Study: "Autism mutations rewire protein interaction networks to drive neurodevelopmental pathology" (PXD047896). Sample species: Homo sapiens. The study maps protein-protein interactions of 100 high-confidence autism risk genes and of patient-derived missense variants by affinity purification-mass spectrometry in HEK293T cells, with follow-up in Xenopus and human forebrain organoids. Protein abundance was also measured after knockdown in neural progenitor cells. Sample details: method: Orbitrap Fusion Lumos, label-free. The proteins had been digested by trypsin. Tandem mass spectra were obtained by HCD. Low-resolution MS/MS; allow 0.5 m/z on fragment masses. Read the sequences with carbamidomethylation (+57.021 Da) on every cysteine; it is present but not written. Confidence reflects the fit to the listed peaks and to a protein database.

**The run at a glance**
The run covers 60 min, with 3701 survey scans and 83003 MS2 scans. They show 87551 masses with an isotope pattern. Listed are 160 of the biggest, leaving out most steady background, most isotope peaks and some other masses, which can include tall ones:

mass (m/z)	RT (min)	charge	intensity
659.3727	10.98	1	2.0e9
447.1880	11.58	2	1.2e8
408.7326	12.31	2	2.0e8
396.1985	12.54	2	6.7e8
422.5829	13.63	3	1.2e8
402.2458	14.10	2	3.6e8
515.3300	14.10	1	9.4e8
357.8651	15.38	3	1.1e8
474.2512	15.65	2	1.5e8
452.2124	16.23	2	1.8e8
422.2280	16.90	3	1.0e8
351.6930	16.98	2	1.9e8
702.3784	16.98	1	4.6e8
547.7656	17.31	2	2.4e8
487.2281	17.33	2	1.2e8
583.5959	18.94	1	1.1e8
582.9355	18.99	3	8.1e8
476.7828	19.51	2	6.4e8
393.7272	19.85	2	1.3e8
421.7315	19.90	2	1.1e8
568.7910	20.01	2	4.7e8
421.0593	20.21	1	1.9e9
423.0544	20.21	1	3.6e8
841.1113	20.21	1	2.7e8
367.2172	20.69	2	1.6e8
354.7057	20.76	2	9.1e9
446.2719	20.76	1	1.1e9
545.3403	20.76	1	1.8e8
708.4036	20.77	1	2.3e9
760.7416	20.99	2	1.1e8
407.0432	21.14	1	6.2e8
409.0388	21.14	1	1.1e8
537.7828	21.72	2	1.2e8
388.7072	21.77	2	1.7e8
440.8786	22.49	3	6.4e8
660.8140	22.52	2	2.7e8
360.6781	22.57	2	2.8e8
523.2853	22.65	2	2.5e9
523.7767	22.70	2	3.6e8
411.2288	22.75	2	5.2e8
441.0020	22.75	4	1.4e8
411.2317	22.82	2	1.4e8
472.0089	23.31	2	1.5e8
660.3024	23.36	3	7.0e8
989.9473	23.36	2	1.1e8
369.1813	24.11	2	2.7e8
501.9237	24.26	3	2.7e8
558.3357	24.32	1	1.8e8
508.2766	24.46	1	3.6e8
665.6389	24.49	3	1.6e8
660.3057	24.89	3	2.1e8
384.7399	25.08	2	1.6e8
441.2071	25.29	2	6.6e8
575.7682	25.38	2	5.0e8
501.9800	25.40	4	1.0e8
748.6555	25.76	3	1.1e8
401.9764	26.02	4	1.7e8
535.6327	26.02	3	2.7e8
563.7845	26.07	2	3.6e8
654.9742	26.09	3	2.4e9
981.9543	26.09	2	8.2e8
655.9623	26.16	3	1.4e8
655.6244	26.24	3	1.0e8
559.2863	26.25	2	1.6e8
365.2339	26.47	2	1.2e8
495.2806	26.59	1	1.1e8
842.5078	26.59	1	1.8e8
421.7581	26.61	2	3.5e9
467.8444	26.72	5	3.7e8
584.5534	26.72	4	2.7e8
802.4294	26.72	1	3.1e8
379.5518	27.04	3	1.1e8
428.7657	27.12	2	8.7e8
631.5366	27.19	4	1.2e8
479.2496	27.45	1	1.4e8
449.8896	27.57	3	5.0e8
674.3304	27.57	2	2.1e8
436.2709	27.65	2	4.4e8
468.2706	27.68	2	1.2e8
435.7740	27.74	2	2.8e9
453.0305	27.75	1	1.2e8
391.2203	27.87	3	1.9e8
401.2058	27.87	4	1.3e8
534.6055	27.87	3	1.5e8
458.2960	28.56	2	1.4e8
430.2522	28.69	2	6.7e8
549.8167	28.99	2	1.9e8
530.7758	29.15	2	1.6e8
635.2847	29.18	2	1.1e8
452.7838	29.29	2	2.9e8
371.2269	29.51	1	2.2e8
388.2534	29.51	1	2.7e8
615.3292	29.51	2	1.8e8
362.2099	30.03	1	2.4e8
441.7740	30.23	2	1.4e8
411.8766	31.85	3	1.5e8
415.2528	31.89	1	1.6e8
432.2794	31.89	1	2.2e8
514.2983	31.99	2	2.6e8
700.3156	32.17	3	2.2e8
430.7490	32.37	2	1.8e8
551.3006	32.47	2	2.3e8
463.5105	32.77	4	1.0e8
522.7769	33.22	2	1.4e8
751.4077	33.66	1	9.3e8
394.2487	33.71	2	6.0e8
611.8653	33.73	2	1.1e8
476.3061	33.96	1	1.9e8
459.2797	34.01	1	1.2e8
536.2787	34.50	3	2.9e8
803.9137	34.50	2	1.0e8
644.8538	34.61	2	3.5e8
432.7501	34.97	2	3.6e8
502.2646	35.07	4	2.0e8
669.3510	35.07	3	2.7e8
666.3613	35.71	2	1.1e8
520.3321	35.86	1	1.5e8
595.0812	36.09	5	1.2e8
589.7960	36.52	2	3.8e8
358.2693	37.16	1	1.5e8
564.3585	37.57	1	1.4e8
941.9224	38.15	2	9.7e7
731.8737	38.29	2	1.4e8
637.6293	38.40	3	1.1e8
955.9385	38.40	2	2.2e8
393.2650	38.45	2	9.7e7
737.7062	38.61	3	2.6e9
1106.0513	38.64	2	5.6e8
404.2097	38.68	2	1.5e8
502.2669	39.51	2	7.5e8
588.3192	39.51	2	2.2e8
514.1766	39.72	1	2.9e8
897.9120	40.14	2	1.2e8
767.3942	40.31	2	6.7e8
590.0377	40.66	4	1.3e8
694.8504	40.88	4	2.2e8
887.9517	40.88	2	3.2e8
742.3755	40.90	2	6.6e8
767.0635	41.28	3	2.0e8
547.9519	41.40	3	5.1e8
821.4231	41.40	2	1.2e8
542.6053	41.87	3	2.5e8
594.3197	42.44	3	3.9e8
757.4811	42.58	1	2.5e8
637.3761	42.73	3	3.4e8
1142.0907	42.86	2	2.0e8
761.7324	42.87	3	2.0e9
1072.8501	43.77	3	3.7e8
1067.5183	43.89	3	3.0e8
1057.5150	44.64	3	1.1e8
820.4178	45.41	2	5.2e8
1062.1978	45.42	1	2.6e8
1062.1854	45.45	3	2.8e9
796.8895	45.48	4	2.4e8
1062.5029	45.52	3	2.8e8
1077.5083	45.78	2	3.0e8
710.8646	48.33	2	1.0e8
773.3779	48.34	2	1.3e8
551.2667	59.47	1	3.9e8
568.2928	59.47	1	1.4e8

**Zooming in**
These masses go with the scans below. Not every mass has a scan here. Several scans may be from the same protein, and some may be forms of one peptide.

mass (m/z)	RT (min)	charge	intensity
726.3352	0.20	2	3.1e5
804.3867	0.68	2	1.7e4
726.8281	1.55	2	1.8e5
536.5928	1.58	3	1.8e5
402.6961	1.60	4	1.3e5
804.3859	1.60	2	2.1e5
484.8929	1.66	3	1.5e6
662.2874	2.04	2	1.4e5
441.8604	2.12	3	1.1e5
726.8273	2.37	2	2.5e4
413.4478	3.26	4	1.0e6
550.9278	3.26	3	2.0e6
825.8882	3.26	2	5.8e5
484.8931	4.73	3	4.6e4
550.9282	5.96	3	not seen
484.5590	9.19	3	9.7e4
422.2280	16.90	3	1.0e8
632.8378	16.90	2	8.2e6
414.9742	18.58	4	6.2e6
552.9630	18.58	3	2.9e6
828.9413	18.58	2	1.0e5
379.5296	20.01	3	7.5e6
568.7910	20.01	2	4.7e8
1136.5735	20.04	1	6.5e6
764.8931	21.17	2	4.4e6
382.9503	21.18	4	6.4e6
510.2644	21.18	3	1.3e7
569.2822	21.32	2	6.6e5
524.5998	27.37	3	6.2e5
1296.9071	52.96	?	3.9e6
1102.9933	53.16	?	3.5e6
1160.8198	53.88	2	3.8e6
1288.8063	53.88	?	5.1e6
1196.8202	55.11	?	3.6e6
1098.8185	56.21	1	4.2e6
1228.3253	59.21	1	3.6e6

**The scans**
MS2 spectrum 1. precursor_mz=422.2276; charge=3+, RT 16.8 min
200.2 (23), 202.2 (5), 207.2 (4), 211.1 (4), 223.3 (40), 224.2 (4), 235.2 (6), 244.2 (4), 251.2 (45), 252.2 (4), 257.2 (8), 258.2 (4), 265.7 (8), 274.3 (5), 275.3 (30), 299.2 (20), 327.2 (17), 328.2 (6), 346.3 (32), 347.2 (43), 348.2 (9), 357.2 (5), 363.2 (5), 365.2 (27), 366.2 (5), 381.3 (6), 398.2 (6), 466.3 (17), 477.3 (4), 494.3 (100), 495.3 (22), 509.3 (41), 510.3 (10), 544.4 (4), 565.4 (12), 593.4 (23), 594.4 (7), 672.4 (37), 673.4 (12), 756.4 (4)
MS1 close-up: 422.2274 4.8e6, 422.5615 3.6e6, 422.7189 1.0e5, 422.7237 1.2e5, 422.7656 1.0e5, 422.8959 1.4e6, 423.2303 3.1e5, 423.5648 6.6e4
Annotation: a2 (223.3), b2 (251.2), y2-H2O (257.2), y2 (275.3), y3 (346.3), b3-H2O (347.2), b3 (365.2), b3 13C (366.2), a4 (466.3), b4-NH3 (477.3), b4 (494.3), b4 13C (495.3), y4 (509.3), y4 13C (510.3), a5 (565.4), b5 (593.4), b5 13C (594.4), y5 (672.4), y5 13C (673.4), b6 (756.4)
Putative peptide: HINEVYYAKK [99%]

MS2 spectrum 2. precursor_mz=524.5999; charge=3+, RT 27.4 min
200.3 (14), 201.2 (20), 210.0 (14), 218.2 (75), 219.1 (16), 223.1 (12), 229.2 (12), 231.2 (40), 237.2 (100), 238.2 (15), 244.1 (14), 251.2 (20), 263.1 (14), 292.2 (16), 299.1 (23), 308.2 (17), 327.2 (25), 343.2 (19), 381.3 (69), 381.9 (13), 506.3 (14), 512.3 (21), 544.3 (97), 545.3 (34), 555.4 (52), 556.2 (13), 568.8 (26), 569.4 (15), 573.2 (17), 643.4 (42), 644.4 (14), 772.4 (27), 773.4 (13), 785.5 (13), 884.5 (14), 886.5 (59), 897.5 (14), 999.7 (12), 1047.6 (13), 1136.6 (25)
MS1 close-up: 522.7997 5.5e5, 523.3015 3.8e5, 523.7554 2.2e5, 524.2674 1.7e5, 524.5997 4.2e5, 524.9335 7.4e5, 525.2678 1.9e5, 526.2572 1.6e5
Annotation: y2-H2O (200.3), y2-NH3 (201.2), y2 (218.2), b2 (308.2), y3 (381.3), y4 (544.3), y4 13C (545.3), b4-H2O (555.4), y9(2+) (568.8), b4 (573.2), y5 (643.4), y5 13C (644.4), y6 (772.4), y6 13C (773.4), y7 (886.5), y9 (1136.6)
Putative peptide: [Carbamyl]-TYKHINEVYYAK [85%]; or none of these [15%]

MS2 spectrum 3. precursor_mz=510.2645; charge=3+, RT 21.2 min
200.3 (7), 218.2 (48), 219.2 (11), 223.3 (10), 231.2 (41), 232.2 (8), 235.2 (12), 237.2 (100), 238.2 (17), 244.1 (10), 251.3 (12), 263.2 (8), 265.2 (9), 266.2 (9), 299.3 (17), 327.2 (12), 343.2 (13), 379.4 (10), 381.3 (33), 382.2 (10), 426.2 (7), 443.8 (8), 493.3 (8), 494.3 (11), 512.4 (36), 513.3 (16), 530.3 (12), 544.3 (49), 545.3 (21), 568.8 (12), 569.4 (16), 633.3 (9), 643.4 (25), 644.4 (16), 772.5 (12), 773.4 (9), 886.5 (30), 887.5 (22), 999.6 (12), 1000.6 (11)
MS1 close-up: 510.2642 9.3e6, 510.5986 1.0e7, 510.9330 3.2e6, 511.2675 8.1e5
Compared with scan 2, this peptide measures about 43.01 Da lighter. Shared peaks include scan 2's y2, y3, y4, y6 and y9(2+). Shifted by that mass: scan 2's b2 to 265.2, b4 to 530.3.
Annotation: y2-H2O (200.3), y2 (218.2), a2 (237.2), b2 (265.2), b6(2+) (379.4), y3 (381.3), y3 13C (382.2), b8(2+) (493.3), b4-H2O (512.4), b4 (530.3), y4 (544.3), y4 13C (545.3), y9(2+) (568.8), y10(2+) (633.3), y5 or b5 (643.4), y6 (772.5), y7 or b7 (886.5), y8 (999.6)
Putative peptide: TYKHINEVYYAK [99%]

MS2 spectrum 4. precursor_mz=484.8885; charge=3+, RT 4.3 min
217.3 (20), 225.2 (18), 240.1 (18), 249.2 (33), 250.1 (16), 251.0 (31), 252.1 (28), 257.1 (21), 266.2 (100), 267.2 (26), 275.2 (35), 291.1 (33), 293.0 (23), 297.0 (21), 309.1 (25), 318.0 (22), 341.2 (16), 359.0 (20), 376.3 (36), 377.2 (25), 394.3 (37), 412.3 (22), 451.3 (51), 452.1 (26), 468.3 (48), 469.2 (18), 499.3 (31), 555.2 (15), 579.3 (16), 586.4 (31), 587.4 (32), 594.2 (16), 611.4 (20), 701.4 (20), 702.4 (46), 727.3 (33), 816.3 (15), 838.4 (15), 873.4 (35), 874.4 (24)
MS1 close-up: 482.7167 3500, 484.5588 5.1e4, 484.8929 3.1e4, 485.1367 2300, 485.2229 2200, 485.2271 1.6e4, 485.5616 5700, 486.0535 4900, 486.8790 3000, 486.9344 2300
Annotation: b2-NH3 (249.2), b2 (266.2), y2 (275.2), b7(2+) (376.3), b3 or y3-H2O (394.3), y3 (412.3), b4 (451.3), b9-H2O(2+) (468.3), y4 (499.3), b5 (579.3), y5 (586.4), y11(2+) (594.2), y6 (701.4), y7 (816.3), y8 (873.4), y8 13C (874.4)
Putative peptide: HQQGQGDDSSHKK selected as M+1 [35%]; or HQQ[Deamidated]GQGDDSSHKK [30%]; or HQQGQ[Deamidated]GDDSSHKK [20%]; or none of these [15%]

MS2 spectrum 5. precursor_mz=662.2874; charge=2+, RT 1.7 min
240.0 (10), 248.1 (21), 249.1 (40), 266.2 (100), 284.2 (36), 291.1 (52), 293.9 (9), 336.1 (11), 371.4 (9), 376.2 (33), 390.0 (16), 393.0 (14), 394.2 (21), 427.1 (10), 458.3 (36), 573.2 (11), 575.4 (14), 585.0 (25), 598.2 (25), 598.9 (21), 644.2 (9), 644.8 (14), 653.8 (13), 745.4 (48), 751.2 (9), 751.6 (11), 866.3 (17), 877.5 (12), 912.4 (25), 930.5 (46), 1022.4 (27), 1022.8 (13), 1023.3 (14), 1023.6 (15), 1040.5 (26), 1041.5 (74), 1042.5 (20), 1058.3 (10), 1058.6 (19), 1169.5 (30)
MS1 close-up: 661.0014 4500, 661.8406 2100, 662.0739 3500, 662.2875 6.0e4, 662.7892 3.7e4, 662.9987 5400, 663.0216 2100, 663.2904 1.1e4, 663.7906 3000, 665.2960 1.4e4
Annotation: b2-H2O (248.1), b2-NH3 (249.1), b2 (266.2), y2 (284.2), b3-H2O or b7(2+) (376.2), b3 (394.2), y4 (458.3), y5 (573.2), y11-H2O(2+) (585.0), y7 (745.4), b7 (751.2), b8 (866.3), y9-H2O (912.4), y9 (930.5), b10-H2O (1022.4), b10 (1040.5), y10-NH3 (1041.5), y10-NH3 13C (1042.5), y10 (1058.6), y11-NH3 (1169.5)
Putative peptide: HQQGQGDDSSHK [99%]

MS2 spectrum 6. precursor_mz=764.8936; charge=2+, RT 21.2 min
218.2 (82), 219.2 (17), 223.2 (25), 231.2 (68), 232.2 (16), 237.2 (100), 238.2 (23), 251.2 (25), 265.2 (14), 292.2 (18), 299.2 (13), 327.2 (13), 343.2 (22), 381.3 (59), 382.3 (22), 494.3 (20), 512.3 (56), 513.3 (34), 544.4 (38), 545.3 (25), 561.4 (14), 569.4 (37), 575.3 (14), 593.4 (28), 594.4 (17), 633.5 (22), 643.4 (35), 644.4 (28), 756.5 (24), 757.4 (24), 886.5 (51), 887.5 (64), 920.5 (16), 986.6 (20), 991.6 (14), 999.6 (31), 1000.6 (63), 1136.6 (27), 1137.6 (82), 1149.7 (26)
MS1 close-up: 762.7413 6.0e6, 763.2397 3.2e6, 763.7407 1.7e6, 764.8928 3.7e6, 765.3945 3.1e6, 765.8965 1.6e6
Same neutral mass as scan 3, at another charge and at about the same time. The peaks in common include that scan's b2, y2, y3, y4 and y8.
Annotation: y2 (218.2), a2 (237.2), b2 (265.2), y3 (381.3), y3 13C (382.3), b4-H2O (512.3), y4 (544.4), y5 or b5 (643.4), y7 (886.5), y8 (999.6), y9 (1136.6)
Putative peptide: TYKHINEVYYAK [99%]

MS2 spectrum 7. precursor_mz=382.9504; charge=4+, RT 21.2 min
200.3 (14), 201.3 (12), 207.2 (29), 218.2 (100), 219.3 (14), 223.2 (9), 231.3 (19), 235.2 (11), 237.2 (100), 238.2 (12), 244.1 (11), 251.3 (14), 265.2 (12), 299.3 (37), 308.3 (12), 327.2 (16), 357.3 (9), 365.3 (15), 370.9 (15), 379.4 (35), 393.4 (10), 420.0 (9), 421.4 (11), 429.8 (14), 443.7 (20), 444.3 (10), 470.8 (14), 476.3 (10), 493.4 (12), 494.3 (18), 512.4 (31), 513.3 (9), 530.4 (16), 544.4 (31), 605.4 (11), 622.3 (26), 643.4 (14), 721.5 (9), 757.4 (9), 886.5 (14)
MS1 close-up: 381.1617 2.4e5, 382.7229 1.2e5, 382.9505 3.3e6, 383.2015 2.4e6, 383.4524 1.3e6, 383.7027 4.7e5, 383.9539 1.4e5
Same neutral mass as scan 6, at another charge and at about the same time. The peaks in common include that scan's b2, y2 and y4.
Annotation: y2 (218.2), a2 (237.2), b2 (265.2), a3 (365.3), b6(2+) (379.4), b3 (393.4), y7(2+) or b7(2+) (443.7), b8(2+) (493.4), b4-H2O (512.4), b4 (530.4), y4 (544.4), y5 or b5 (643.4), b6 (757.4), y7 or b7 (886.5)
Putative peptide: TYKHINEVYYAK [99%]

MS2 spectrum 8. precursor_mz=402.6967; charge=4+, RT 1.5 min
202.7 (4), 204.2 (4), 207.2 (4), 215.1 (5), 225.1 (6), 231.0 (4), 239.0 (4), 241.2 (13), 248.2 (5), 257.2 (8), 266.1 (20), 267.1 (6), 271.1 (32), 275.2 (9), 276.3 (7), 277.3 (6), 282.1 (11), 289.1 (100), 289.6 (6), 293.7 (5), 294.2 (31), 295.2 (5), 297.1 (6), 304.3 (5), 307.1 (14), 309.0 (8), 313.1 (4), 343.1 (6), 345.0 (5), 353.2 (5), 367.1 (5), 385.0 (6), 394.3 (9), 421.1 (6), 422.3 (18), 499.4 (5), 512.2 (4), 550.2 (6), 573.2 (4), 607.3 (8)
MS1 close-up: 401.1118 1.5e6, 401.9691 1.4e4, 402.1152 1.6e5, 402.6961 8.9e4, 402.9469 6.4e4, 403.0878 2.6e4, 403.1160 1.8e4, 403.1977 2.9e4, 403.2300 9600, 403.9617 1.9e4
Annotation: a2 (266.1), y2 (275.2), b2 (294.2), a3 or y3-H2O (394.3), b3 (422.3), y4 (499.4), b4 (550.2), b5 (607.3)
Putative peptide: RHQQGQGDDSSHKK [99%]

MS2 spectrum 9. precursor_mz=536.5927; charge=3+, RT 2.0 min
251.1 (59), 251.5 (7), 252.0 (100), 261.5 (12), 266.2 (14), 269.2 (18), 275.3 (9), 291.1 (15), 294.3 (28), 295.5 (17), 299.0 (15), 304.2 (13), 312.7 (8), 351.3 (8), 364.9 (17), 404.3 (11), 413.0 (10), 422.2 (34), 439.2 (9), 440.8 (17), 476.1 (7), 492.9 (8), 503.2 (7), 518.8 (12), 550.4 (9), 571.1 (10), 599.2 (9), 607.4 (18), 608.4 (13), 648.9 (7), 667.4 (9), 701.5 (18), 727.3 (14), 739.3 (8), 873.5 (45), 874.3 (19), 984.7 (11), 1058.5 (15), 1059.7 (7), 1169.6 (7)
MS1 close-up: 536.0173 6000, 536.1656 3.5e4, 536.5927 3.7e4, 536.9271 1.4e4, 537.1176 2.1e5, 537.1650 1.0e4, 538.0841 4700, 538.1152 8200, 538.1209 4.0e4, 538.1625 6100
Same neutral mass as scan 8, in a different charge state. Recurring here: scan 8's b2, b3, b4, b5 and y2.
Annotation: a2 (266.2), y2 (275.3), b2 (294.3), b5(2+) (304.2), y6(2+) (351.3), b3-H2O (404.3), b3 (422.2), b4 (550.4), b11(2+) (599.2), b5 (607.4), y12-H2O(2+) (648.9), b12(2+) (667.4), y6 (701.5), y8 (873.5), y8 13C (874.3), y10 (1058.5), y11-NH3 (1169.6)
Putative peptide: RHQQGQGDDSSHKK [99%]

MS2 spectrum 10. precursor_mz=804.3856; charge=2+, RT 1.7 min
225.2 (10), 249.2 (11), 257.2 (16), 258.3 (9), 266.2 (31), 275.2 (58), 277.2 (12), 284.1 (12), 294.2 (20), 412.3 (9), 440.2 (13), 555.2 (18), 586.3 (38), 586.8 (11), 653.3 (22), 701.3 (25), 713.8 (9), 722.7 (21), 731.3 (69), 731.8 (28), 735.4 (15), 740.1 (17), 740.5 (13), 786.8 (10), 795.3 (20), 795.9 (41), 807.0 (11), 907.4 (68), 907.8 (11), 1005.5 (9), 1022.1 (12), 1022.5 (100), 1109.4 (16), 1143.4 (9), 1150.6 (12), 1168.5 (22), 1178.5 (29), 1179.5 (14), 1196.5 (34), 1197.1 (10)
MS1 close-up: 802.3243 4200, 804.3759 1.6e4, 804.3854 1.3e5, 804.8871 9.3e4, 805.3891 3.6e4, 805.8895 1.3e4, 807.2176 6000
Same neutral mass as scan 9, in a different charge state and at about the same time. Recurring here: scan 9's b2, y2 and y6.
Annotation: y2-H2O (257.2), a2 (266.2), y2 (275.2), b2-NH3 (277.2), b2 (294.2), y3 (412.3), b10(2+) (555.2), y5 (586.3), y6 (701.3), b13(2+) (731.3), b6 (735.4), prec-H2O(2+) (795.3), b8 (907.4), b9-NH3 (1005.5), b9 (1022.5), b10 (1109.4), y11-H2O or a11 (1168.5), b11-H2O (1178.5), b11 (1196.5)
Putative peptide: RHQQGQGDDSSHKK [99%]

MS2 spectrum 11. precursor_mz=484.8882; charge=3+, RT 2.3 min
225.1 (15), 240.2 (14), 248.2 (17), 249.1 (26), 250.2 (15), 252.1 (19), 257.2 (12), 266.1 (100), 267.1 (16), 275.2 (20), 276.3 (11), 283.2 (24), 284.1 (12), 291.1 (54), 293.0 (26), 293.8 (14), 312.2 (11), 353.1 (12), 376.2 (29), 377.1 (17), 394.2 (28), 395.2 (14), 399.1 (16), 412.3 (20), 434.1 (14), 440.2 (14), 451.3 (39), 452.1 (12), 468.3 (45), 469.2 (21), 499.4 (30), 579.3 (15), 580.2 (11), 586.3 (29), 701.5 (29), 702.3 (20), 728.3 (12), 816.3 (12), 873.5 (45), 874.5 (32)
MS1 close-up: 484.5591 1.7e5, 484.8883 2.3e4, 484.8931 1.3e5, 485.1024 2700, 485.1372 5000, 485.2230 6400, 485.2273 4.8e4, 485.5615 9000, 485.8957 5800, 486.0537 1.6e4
Compared with scan 9, the neutral mass is about 155.11 Da lighter. Shared peaks include that scan's y2, y6 and y8.
Annotation: b2-H2O (248.2), y2-H2O (257.2), b2 (266.1), y2 (275.2), b5(2+) (291.1), y3 (412.3), y4 (499.4), y5 (586.3), y6 (701.5), y7 (816.3), y8 (873.5), y8 13C (874.5)
Putative peptide: HQQ[Deamidated]GQGDDSSHKK [70%]; or HQQGQ[Deamidated]GDDSSHKK [10%]; or HQ[Deamidated]QGQGDDSSHKK [10%]

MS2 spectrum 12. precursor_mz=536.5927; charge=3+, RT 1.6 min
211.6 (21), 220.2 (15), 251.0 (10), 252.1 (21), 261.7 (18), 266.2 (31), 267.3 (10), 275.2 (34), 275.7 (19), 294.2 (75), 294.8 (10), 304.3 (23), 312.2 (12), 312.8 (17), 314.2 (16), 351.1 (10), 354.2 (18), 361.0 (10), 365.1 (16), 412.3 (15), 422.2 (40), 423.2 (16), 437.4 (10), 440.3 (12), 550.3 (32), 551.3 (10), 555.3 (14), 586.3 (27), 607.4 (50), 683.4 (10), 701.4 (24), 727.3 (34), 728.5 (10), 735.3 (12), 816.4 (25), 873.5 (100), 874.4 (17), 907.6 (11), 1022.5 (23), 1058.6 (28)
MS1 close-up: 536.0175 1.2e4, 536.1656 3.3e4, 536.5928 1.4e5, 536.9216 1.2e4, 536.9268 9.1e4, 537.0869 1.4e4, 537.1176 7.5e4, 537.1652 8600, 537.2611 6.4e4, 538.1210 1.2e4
The same precursor as scan 9 and at about the same time. Recurring here: scan 9's b3, b4, b5, b5(2+), y2, y6, y8 and y10.
Annotation: b3(2+) (211.6), a2 (266.2), y2 (275.2), b4(2+) (275.7), b2 (294.2), b5(2+) (304.3), y3 (412.3), b3 (422.2), y8(2+) (437.4), b4 (550.3), b4 13C (551.3), b10(2+) (555.3), y5 (586.3), b5 (607.4), y6-H2O (683.4), y6 (701.4), b6 (735.3), y7 (816.4), y8 (873.5), y8 13C (874.4), b9 (1022.5), y10 (1058.6)
Putative peptide: RHQQGQGDDSSHKK [99%]

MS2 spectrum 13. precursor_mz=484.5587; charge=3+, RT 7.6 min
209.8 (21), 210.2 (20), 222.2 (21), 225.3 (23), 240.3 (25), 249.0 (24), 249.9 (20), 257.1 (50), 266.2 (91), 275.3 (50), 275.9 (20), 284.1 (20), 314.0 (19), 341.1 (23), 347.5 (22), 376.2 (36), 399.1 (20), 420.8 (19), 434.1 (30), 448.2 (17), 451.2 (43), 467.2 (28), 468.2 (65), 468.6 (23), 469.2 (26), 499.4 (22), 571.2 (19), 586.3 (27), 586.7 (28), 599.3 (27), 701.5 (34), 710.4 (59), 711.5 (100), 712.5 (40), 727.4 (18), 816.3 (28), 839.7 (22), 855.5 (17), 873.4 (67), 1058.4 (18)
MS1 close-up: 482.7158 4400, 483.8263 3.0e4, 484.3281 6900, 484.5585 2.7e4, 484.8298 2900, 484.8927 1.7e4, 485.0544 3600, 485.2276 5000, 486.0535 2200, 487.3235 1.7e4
Against scan 5, this peptide measures about 128.09 Da heavier. Recurring here: scan 5's b2. Moved by the same mass: that scan's y4 to 586.3 (y5 here), y5 to 701.5 (y6 here), y7 to 873.4 (y8 here), y9 to 1058.4 (y10 here).
Annotation: b2-NH3 (249.0), y2-H2O (257.1), b2 (266.2), y2 (275.3), b7(2+) (376.2), b8(2+) or b4-NH3 (434.1), b4 (451.2), b9-H2O(2+) (468.2), y4 (499.4), y5 (586.3), y6 (701.5), y7 (816.3), y8-H2O (855.5), y8 (873.4), y10 (1058.4)
Putative peptide: HQQGQGDDSSHKK [99%]

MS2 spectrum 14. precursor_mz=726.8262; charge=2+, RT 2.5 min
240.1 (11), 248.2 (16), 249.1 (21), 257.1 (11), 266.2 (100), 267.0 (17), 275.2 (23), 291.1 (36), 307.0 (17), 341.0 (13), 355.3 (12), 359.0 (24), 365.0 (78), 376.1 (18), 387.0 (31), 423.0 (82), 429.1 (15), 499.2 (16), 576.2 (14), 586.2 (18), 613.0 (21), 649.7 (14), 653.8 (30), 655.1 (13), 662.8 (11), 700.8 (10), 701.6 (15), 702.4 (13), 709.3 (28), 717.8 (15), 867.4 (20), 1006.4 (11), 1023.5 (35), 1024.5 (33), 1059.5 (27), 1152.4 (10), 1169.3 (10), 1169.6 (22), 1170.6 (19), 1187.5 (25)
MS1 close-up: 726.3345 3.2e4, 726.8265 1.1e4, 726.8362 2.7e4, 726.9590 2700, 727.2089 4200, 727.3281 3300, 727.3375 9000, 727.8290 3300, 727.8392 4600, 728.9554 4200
Relative to scan 13, the neutral mass is about 0.98 Da heavier. Shared peaks include that scan's b2, y2 and y4.
Annotation: b2-H2O (248.2), b2-NH3 (249.1), y2-H2O (257.1), b2 (266.2), y2 (275.2), b3-H2O (376.1), y4 (499.2), b12(2+) (653.8), prec-H2O(2+) (717.8), b8 (867.4), y10 (1059.5), y11-H2O (1169.6), y11-H2O 13C (1170.6), y11 (1187.5)
Putative peptide: HQQGQ[Deamidated]GDDSSHKK [90%]

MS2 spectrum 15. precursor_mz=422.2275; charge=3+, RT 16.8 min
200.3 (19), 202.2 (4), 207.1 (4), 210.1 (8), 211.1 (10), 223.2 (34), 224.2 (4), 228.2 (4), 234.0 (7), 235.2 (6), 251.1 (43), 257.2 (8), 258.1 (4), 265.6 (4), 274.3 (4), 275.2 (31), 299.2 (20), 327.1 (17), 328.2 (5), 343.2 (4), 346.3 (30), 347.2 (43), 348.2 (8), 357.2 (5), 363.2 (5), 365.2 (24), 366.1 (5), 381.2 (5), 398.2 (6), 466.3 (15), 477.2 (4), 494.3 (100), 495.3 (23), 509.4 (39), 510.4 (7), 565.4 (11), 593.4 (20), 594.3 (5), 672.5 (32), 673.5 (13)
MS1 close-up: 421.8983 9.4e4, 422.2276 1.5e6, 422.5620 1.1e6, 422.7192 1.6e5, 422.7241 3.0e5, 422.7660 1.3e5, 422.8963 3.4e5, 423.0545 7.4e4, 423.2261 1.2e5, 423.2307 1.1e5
Same precursor as scan 1 and at about the same time. The peaks in common include that scan's b2, b3, b4, b5, y2, y3, y4 and y5.
Annotation: a2 (223.2), b2 (251.1), y2-H2O (257.2), y2 (275.2), y3 (346.3), b3-H2O (347.2), b3 (365.2), b3 13C (366.1), a4 (466.3), b4-NH3 (477.2), b4 (494.3), b4 13C (495.3), y4 (509.4), y4 13C (510.4), b5 (593.4), b5 13C (594.3), y5 (672.5), y5 13C (673.5)
Putative peptide: HINEVYYAKK [99%]

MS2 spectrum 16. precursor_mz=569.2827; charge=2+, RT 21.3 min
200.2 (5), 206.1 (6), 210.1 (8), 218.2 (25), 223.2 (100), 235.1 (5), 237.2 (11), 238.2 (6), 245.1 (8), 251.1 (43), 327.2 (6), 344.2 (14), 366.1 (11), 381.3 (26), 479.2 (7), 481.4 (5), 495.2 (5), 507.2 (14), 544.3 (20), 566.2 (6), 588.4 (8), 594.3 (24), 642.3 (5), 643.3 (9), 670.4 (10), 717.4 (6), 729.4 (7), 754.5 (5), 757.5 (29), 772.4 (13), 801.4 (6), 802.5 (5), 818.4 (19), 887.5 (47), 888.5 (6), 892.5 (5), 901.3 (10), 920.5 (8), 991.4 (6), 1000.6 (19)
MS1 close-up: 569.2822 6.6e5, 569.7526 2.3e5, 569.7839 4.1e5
Against scan 3, the neutral mass is about 391.22 Da lighter. Shared peaks include that scan's y2, y3, y4 and y6.
Annotation: y2-H2O (200.2), y2 (218.2), a2 (223.2), b2 (251.1), b3 (366.1), y3 (381.3), b4 (495.2), y4 (544.3), b5 (594.3), y5 (643.3), a6 (729.4), y6-H2O (754.5), b6 (757.5), y6 (772.4), y7 (887.5), y7 13C (888.5), a7 (892.5), b7 (920.5), b8 (991.4), y8 (1000.6)
Putative peptide: HIN[Deamidated]EVYYAK [99%]

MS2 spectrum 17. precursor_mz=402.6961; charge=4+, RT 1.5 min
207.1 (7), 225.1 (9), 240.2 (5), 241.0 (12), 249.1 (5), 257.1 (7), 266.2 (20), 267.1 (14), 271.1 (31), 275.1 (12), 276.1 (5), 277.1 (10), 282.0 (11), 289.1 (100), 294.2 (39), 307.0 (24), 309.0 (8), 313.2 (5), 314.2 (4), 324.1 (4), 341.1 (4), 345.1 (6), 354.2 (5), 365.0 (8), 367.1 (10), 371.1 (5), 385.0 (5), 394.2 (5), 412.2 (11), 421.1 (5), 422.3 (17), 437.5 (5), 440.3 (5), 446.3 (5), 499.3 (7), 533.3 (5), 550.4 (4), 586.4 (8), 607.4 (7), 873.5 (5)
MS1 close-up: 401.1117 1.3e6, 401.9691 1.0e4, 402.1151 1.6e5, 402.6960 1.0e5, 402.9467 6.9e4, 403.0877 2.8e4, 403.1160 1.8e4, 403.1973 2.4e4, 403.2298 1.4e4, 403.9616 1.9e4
The same neutral mass as scan 9, in a different charge state. Shared peaks include that scan's b2, b3, b4, b5, y2 and y8.
Annotation: a2 (266.2), y2 (275.1), b2-NH3 (277.1), b2 (294.2), y3 (412.2), b3 (422.3), y8(2+) (437.5), y4 (499.3), b4-NH3 (533.3), b4 (550.4), y5 (586.4), b5 (607.4), y8 (873.5)
Putative peptide: RHQQGQGDDSSHKK [99%]

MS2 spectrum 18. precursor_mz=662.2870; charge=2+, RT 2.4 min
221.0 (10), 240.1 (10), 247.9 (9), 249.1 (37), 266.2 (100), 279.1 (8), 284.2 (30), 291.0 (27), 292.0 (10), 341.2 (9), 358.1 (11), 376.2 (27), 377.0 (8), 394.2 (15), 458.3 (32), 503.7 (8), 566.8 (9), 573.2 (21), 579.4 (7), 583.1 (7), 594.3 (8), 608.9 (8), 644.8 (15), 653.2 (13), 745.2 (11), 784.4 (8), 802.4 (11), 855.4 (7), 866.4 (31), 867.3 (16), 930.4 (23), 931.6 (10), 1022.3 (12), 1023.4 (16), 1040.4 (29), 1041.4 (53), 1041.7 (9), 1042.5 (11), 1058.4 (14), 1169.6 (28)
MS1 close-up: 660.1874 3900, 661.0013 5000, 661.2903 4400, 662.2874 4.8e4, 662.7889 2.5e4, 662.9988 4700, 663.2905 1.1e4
Same precursor as scan 5. The peaks in common include that scan's b8, b10, y2, y4, y5, y7, y9 and y10.
Annotation: b2-NH3 (249.1), b2 (266.2), y2 (284.2), b3-H2O or b7(2+) (376.2), b3 (394.2), y4 (458.3), y5 (573.2), b5 (579.4), prec-H2O(2+) (653.2), y7 (745.2), y8-H2O (855.4), b8 (866.4), b8 13C (867.3), y9 (930.4), b10-H2O (1022.3), b10-NH3 (1023.4), b10 (1040.4), y10-NH3 (1041.4), y10 (1058.4)
Putative peptide: HQQGQGDDSSHK [99%]

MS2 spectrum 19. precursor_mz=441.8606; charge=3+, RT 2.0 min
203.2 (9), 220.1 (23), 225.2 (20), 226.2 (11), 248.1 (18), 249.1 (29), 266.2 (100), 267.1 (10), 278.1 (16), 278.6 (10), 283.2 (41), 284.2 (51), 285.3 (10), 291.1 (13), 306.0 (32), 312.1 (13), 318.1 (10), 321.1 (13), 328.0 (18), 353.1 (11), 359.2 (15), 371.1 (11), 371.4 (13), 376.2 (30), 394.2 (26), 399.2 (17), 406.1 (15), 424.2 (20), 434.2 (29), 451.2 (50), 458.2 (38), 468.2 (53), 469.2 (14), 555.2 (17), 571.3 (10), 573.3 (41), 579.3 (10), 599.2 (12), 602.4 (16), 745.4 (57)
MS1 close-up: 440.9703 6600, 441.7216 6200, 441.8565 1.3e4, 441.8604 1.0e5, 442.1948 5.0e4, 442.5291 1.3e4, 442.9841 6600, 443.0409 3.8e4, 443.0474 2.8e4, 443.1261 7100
Same neutral mass as scan 5, in a different charge state and at about the same time. Recurring here: that scan's b2, b3, y2, y4, y5 and y7.
Annotation: b2-H2O (248.1), b2-NH3 or y7(3+) (249.1), b2 (266.2), y2 (284.2), b7(2+) or b3-H2O (376.2), b3 (394.2), b4 (451.2), y4 (458.2), b9-H2O(2+) (468.2), y5 (573.3), b5 (579.3), y7 (745.4)
Putative peptide: HQQGQGDDSSHK [99%]

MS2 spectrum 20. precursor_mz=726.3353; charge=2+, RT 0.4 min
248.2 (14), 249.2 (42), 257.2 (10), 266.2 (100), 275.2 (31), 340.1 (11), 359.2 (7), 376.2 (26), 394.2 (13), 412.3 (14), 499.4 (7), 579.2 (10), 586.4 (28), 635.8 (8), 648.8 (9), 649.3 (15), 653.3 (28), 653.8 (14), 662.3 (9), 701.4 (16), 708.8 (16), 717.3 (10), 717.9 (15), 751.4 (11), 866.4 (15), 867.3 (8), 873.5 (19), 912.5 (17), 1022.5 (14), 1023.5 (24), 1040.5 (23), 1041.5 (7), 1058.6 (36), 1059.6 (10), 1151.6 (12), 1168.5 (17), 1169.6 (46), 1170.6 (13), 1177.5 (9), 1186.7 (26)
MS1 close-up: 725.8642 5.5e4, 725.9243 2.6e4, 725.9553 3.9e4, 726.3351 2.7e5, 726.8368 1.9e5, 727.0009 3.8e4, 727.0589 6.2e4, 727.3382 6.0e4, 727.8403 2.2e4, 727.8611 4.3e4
Same neutral mass as scan 13, at another charge, but 7 min earlier. The peaks in common include scan 13's b2, y2, y4, y5, y6, y8 and y10.
Annotation: b2-H2O (248.2), b2-NH3 (249.2), y2-H2O (257.2), b2 (266.2), y2 (275.2), b3-H2O (376.2), b3 (394.2), y3 (412.3), y4 (499.4), b5 (579.2), y5 (586.4), y12-H2O(2+) (648.8), b12(2+) (653.3), y6 (701.4), prec-H2O(2+) (717.3), b7 (751.4), b8 (866.4), b8 13C (867.3), y8 (873.5), b10-H2O (1022.5), b10-NH3 (1023.5), b10 (1040.5), y10 (1058.6), y10 13C (1059.6), y11-H2O (1168.5), y11-NH3 (1169.6), y11-NH3 13C (1170.6), b11 (1177.5), y11 (1186.7)
Putative peptide: HQQGQGDDSSHKK [99%]

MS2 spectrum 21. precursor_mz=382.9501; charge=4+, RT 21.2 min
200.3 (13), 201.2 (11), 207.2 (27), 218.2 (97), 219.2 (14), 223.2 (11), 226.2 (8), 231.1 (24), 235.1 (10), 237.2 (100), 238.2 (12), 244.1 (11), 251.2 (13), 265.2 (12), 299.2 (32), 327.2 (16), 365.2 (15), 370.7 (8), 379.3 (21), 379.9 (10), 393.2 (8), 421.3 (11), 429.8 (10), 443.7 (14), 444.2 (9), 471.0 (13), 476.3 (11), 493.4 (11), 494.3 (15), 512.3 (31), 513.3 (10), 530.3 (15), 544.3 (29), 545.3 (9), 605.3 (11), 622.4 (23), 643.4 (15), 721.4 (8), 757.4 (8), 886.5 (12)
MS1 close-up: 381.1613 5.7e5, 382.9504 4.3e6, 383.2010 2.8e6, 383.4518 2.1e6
Same neutral mass as scan 3, in a different charge state and at about the same time. The peaks in common include that scan's b2, b4, b6(2+), b8(2+), y2 and y4.
Annotation: y2 (218.2), a2 (237.2), b2 (265.2), a3 (365.2), b6(2+) (379.3), b3 (393.2), y7(2+) or b7(2+) (443.7), b8(2+) (493.4), b4-H2O (512.3), b4 (530.3), y4 (544.3), y4 13C (545.3), y5 or b5 (643.4), b6 (757.4), y7 or b7 (886.5)
Putative peptide: TYKHINEVYYAK [99%]

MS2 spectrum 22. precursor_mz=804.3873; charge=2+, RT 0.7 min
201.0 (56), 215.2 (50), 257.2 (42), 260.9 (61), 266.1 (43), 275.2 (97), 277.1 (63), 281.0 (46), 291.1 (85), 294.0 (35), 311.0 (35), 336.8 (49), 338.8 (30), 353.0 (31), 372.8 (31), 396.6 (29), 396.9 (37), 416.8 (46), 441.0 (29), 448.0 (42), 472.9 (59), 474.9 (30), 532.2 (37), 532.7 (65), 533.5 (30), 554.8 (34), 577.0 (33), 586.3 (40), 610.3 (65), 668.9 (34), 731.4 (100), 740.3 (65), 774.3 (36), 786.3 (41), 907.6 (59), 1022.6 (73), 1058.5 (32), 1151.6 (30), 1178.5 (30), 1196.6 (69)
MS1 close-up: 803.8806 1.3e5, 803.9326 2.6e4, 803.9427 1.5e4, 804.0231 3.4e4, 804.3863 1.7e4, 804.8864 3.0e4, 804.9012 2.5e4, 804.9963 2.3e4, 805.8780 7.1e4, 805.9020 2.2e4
The same precursor as scan 10. Recurring here: that scan's b2, b8, b9, b11, y2 and y5.
Annotation: y2-H2O (257.2), a2 (266.1), y2 (275.2), b2-NH3 (277.1), b2 (294.0), b7(2+) (396.6), y5 (586.3), b8 (907.6), b9 (1022.6), y10 (1058.5), b11-H2O (1178.5), b11 (1196.6)
Putative peptide: RHQQGQGDDSSHKK [99%]

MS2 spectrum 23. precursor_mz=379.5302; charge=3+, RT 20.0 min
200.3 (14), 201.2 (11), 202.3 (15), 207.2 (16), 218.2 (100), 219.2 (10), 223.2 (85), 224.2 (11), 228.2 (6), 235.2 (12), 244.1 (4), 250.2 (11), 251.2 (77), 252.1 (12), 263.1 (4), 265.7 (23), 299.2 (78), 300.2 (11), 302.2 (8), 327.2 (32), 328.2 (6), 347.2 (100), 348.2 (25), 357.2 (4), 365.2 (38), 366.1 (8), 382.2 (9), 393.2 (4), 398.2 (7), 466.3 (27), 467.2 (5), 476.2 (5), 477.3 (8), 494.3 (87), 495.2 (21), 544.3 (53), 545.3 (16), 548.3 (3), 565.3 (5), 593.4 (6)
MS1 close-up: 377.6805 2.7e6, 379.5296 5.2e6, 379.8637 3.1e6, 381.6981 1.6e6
Against scan 16, this peptide measures about 0.98 Da lighter. Recurring here: scan 16's b2, y2 and y4.
Annotation: y2-H2O (200.3), y2 (218.2), a2 (223.2), b2 (251.2), b3-H2O (347.2), b3 (365.2), b3 13C (366.1), b4-H2O (476.2), b4-NH3 (477.3), b4 (494.3), b4 13C (495.2), y4 (544.3), y4 13C (545.3), b5 (593.4)
Putative peptide: HINEVYYAK [98%]

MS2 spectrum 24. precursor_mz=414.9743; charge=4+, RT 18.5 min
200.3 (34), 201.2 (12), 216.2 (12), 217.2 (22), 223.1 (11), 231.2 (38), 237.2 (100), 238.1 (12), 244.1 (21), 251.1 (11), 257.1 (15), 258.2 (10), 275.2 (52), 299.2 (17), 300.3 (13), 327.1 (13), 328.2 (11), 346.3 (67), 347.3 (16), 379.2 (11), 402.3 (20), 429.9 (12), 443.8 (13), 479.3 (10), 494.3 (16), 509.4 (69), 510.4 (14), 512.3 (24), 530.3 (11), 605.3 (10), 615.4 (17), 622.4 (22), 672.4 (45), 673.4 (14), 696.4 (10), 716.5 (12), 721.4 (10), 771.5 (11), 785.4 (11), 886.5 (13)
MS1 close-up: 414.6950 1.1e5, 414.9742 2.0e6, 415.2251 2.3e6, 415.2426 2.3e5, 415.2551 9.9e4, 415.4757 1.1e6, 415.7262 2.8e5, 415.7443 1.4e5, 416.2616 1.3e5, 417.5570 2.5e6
Relative to scan 6, the neutral mass is about 128.10 Da heavier. Shifted by that mass: scan 6's y2 to 346.3 (y3 here), y3 to 509.4 (y4 here), y4 to 672.4 (y5 here).
Annotation: a2 (237.2), y2 (275.2), y3 (346.3), b6(2+) (379.2), b7(2+) (443.8), y4 (509.4), y4 13C (510.4), b4-H2O (512.3), b4 (530.3), a5 (615.4), y5 (672.4), y5 13C (673.4), y6 (771.5), b7 (886.5)
Putative peptide: TYKHINEVYYAKK [99%]

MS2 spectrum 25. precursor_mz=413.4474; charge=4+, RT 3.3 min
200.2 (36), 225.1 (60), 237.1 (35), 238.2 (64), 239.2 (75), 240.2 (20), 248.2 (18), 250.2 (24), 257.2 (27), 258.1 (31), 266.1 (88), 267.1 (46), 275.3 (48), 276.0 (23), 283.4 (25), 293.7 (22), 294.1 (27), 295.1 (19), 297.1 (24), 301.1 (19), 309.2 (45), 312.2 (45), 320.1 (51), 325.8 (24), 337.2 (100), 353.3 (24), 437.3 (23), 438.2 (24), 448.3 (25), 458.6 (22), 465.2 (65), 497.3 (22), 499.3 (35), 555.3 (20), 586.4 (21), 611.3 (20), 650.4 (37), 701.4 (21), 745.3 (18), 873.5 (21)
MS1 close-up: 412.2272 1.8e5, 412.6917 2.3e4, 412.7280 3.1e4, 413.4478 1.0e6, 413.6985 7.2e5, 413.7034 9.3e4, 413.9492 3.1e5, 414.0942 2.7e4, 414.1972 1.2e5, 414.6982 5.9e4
Compared with scan 22, this peptide measures about 43.00 Da heavier. The peaks in common include scan 22's y2 and y5. Moved by the same mass: scan 22's b2 to 337.2.
Annotation: b1 (200.2), y4(2+) (250.2), y2-H2O (257.2), y2 (275.3), y5(2+) (293.7), b4(2+) (297.1), a2 (309.2), b5(2+) (325.8), b2 (337.2), a3 or y8(2+) (437.3), b3-NH3 (448.3), b3 (465.2), y4 (499.3), y5 (586.4), b11-H2O(2+) (611.3), b5 (650.4), y6 (701.4), y8 (873.5)
Putative peptide: [Carbamyl]-RHQQGQGDDSSHKK [85%]; or none of these [15%]

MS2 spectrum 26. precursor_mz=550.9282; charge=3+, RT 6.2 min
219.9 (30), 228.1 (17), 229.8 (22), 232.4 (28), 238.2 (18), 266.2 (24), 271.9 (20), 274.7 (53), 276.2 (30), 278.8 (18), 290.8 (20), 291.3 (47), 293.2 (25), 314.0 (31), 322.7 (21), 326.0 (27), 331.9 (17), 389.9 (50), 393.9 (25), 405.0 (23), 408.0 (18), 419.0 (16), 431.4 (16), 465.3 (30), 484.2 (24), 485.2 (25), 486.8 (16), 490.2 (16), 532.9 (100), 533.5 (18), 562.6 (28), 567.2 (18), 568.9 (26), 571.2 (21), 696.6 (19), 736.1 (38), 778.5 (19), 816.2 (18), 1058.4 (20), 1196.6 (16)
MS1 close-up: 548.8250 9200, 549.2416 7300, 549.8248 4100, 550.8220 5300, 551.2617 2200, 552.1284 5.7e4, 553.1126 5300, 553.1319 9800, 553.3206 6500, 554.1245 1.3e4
Annotation: none made
Putative peptide: unidentified

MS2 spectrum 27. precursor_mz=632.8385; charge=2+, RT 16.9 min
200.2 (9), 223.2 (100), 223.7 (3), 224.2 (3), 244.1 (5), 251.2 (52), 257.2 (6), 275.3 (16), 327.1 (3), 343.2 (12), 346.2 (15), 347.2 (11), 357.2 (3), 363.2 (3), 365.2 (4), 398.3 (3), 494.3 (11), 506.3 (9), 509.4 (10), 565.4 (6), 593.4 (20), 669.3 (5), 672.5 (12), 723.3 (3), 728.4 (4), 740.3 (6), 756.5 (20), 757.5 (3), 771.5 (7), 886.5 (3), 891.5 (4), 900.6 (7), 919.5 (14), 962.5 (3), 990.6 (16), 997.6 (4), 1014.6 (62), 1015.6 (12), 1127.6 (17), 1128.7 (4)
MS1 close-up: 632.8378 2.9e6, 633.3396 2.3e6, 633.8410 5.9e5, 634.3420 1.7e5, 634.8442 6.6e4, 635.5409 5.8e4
Same neutral mass as scan 1, in a different charge state and at about the same time. Shared peaks include that scan's b3, b4, b5, b6, y2, y3, y4 and y5.
Annotation: a2 (223.2), b2 (251.2), y2-H2O (257.2), y2 (275.3), y3 (346.2), b3 (365.2), b4 (494.3), y4 (509.4), a5 (565.4), b5 (593.4), y5 (672.5), a6 (728.4), b6 (756.5), b6 13C (757.5), y6 (771.5), a7 (891.5), y7 (900.6), b7 (919.5), a8 (962.5), b8 (990.6), y8-NH3 (997.6), y8 (1014.6), y8 13C (1015.6), y9 (1127.6), y9 13C (1128.7)
Putative peptide: HINEVYYAKK [99%]

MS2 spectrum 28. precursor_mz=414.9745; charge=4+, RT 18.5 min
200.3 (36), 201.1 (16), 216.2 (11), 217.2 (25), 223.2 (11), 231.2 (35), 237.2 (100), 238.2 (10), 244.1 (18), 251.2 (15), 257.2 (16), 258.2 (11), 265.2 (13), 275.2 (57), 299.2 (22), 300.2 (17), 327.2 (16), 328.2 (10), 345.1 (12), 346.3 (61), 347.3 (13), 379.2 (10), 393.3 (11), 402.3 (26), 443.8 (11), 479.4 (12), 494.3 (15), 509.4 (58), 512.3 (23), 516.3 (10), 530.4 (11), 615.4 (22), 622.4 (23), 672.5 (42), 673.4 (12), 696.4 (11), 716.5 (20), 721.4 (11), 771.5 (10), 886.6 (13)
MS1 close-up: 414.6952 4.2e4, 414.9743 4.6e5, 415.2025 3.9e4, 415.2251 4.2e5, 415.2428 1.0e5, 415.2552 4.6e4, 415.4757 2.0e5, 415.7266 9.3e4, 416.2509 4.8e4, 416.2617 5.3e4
The same precursor as scan 24 and at about the same time. The peaks in common include scan 24's b6(2+), b7, b7(2+), y2, y3, y4, y5 and y6.
Annotation: a2 (237.2), y2-H2O (257.2), b2 (265.2), y2 (275.2), y3 (346.3), b6(2+) (379.2), b3 (393.3), b7(2+) (443.8), y4 (509.4), b4-H2O (512.3), b4 (530.4), a5 (615.4), y5 (672.5), y5 13C (673.4), y6 (771.5), b7 (886.6)
Putative peptide: TYKHINEVYYAKK [99%]

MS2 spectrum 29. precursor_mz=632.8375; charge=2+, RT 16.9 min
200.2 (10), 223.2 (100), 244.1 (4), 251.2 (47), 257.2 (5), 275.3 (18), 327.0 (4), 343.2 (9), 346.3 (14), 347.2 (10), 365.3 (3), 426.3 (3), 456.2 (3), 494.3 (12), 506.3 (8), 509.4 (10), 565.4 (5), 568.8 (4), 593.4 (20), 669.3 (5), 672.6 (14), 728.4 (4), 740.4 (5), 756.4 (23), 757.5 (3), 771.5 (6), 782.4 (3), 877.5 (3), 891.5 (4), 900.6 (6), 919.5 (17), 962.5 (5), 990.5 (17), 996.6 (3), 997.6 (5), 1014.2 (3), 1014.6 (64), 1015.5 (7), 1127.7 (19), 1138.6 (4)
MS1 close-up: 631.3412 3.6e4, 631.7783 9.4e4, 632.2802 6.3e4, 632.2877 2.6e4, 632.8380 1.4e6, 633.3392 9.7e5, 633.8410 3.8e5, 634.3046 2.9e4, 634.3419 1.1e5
Same neutral mass as scan 15, at another charge and at about the same time. Shared peaks include that scan's b2, b3, b4, b5, y2, y3, y4 and y5.
Annotation: a2 (223.2), b2 (251.2), y2-H2O (257.2), y2 (275.3), y3 (346.3), b3 (365.3), b4 (494.3), y4 (509.4), a5 (565.4), b5 (593.4), y5 (672.6), a6 (728.4), b6 (756.4), b6 13C (757.5), y6 (771.5), a7 (891.5), y7 (900.6), b7 (919.5), a8 (962.5), b8 (990.5), y8-H2O (996.6), y8-NH3 (997.6), y8 (1014.6), y8 13C (1015.5), y9 (1127.7)
Putative peptide: HINEVYYAKK [99%]

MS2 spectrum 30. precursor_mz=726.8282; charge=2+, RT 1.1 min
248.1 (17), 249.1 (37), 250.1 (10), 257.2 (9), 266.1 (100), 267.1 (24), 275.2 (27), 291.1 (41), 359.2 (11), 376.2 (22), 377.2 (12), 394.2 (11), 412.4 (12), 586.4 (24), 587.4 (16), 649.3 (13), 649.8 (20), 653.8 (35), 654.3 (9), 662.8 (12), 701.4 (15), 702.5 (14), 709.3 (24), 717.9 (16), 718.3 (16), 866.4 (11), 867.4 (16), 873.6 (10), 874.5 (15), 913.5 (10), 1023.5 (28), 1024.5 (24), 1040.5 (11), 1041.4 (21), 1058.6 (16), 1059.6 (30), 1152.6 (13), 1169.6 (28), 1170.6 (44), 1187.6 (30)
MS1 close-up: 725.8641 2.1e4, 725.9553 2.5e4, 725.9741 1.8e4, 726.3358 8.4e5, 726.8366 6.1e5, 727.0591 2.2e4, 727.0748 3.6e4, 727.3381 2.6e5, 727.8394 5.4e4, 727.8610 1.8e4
The same precursor as scan 14. A modification may sit on another residue here, which would move the fragments between the two sites. Recurring here: scan 14's b2, b8, b12(2+), y2 and y11.
Annotation: b2-H2O (248.1), b2-NH3 (249.1), y2-H2O (257.2), b2 (266.1), y2 (275.2), y3-H2O (394.2), y3 (412.4), y5 (586.4), b12(2+) (653.8), y6 (701.4), prec-H2O(2+) (717.9), b8 (867.4), y8 (873.6), b10-H2O (1023.5), y10-H2O (1040.5), b10 (1041.4), y10 (1058.6), y11-H2O (1169.6), y11 (1187.6)
Putative peptide: HQQ[Deamidated]GQGDDSSHKK [60%]; or HQQGQ[Deamidated]GDDSSHKK [30%]

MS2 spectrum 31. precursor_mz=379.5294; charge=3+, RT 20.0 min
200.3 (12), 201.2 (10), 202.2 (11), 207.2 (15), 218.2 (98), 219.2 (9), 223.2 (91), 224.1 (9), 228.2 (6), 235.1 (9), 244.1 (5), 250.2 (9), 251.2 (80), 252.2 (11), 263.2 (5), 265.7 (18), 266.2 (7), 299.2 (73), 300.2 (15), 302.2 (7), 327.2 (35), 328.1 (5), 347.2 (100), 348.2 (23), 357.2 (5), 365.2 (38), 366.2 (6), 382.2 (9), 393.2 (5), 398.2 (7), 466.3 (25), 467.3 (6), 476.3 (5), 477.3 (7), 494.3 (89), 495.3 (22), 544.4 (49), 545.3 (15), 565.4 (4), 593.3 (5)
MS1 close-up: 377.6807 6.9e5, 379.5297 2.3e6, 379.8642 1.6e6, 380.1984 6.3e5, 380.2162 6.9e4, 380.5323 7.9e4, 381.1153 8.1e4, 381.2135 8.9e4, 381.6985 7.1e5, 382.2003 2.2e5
The same precursor as scan 23 and at about the same time. Recurring here: scan 23's b2, b3, b4, b5, y2 and y4.
Annotation: y2-H2O (200.3), y2 (218.2), a2 (223.2), b2 (251.2), b3-H2O (347.2), b3 (365.2), b3 13C (366.2), b4-H2O (476.3), b4-NH3 (477.3), b4 (494.3), b4 13C (495.3), y4 (544.4), y4 13C (545.3), b5 (593.3)
Putative peptide: HINEVYYAK [98%]

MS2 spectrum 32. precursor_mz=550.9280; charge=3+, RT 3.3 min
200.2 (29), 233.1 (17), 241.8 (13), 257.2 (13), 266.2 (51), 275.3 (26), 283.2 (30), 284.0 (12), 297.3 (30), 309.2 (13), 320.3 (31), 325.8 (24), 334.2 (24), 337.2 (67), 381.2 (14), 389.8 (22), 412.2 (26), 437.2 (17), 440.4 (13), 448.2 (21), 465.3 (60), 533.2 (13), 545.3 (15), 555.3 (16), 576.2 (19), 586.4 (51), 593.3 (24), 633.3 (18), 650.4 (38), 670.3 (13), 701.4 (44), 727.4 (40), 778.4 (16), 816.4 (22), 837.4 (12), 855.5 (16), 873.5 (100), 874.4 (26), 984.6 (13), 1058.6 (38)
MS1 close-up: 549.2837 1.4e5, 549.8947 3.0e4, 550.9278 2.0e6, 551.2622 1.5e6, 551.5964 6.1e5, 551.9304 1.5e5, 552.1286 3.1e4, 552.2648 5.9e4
The same neutral mass as scan 25, in a different charge state and at about the same time. The peaks in common include that scan's b3, b4(2+), b5, b5(2+), y2, y5, y6 and y8.
Annotation: b1 (200.2), b3(2+) (233.1), y2-H2O (257.2), y2 (275.3), b4(2+) (297.3), a2 (309.2), b5(2+) (325.8), b2 (337.2), b6(2+) (389.8), y3 (412.2), y8(2+) or a3 (437.2), b3-NH3 (448.2), b3 (465.3), b9(2+) (533.2), prec-H2O(3+) (545.3), y5 (586.4), b4 (593.3), b5-NH3 (633.3), b5 (650.4), y6 (701.4), b6 (778.4), y7 (816.4), y8-H2O (855.5), y8 (873.5), y8 13C (874.4), y10 (1058.6)
Putative peptide: [Carbamyl]-RHQQGQGDDSSHKK [90%]

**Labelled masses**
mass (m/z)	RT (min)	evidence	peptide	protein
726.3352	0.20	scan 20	HQQGQGDDSSHKK	DYRK1A
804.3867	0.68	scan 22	RHQQGQGDDSSHKK	DYRK1A
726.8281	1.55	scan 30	HQQ[Deamidated]GQGDDSSHKK (site uncertain)	DYRK1A
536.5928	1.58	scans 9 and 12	RHQQGQGDDSSHKK	DYRK1A
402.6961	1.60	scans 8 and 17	RHQQGQGDDSSHKK	DYRK1A
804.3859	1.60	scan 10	RHQQGQGDDSSHKK	DYRK1A
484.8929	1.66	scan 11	HQQ[Deamidated]GQGDDSSHKK (site uncertain)	DYRK1A
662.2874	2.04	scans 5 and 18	HQQGQGDDSSHK	DYRK1A
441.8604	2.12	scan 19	HQQGQGDDSSHK	DYRK1A
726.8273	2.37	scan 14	HQQGQ[Deamidated]GDDSSHKK	DYRK1A
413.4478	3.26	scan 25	[Carbamyl]-RHQQGQGDDSSHKK	DYRK1A
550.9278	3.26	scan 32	[Carbamyl]-RHQQGQGDDSSHKK	DYRK1A
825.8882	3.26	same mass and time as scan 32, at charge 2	[Carbamyl]-RHQQGQGDDSSHKK	DYRK1A
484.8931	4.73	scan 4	HQQGQGDDSSHKK selected as M+1 (modification uncertain)	DYRK1A
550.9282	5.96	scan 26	not assigned	-
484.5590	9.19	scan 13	HQQGQGDDSSHKK	DYRK1A
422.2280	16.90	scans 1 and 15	HINEVYYAKK	DYRK1A (or a close relative)
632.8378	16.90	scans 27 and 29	HINEVYYAKK	DYRK1A (or a close relative)
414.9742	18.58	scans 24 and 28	TYKHINEVYYAKK	DYRK1A (or a close relative)
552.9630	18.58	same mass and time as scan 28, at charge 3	TYKHINEVYYAKK	DYRK1A (or a close relative)
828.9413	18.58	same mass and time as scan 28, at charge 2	TYKHINEVYYAKK	DYRK1A (or a close relative)
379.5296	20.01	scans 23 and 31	HINEVYYAK	DYRK1A (or a close relative)
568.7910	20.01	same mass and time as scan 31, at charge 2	HINEVYYAK	DYRK1A (or a close relative)
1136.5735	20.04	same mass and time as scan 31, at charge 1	HINEVYYAK	DYRK1A (or a close relative)
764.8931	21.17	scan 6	TYKHINEVYYAK	DYRK1A (or a close relative)
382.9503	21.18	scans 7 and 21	TYKHINEVYYAK	DYRK1A (or a close relative)
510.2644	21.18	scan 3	TYKHINEVYYAK	DYRK1A (or a close relative)
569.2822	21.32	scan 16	HIN[Deamidated]EVYYAK	DYRK1A (or a close relative)
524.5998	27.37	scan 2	[Carbamyl]-TYKHINEVYYAK	DYRK1A (or a close relative)
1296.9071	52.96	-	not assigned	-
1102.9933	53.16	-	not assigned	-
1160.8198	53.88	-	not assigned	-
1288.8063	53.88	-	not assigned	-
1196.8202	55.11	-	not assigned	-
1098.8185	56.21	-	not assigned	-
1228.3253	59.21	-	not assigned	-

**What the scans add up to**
- Scans 1, 2, 3, 4, 5, 6, 7, 8, 9, 10, 11, 12, 13, 14, 15, 16, 17, 18, 19, 20, 21, 22, 23, 24, 25, 27, 28, 29, 30, 31 and 32: 7 peptides of Dual specificity tyrosine-phosphorylation-regulated kinase 1A (DYRK1A, Q13627). These scans cover residues 103-115 and 118-131 of its 763 residues. 4 of the peptides could also come from a close relative.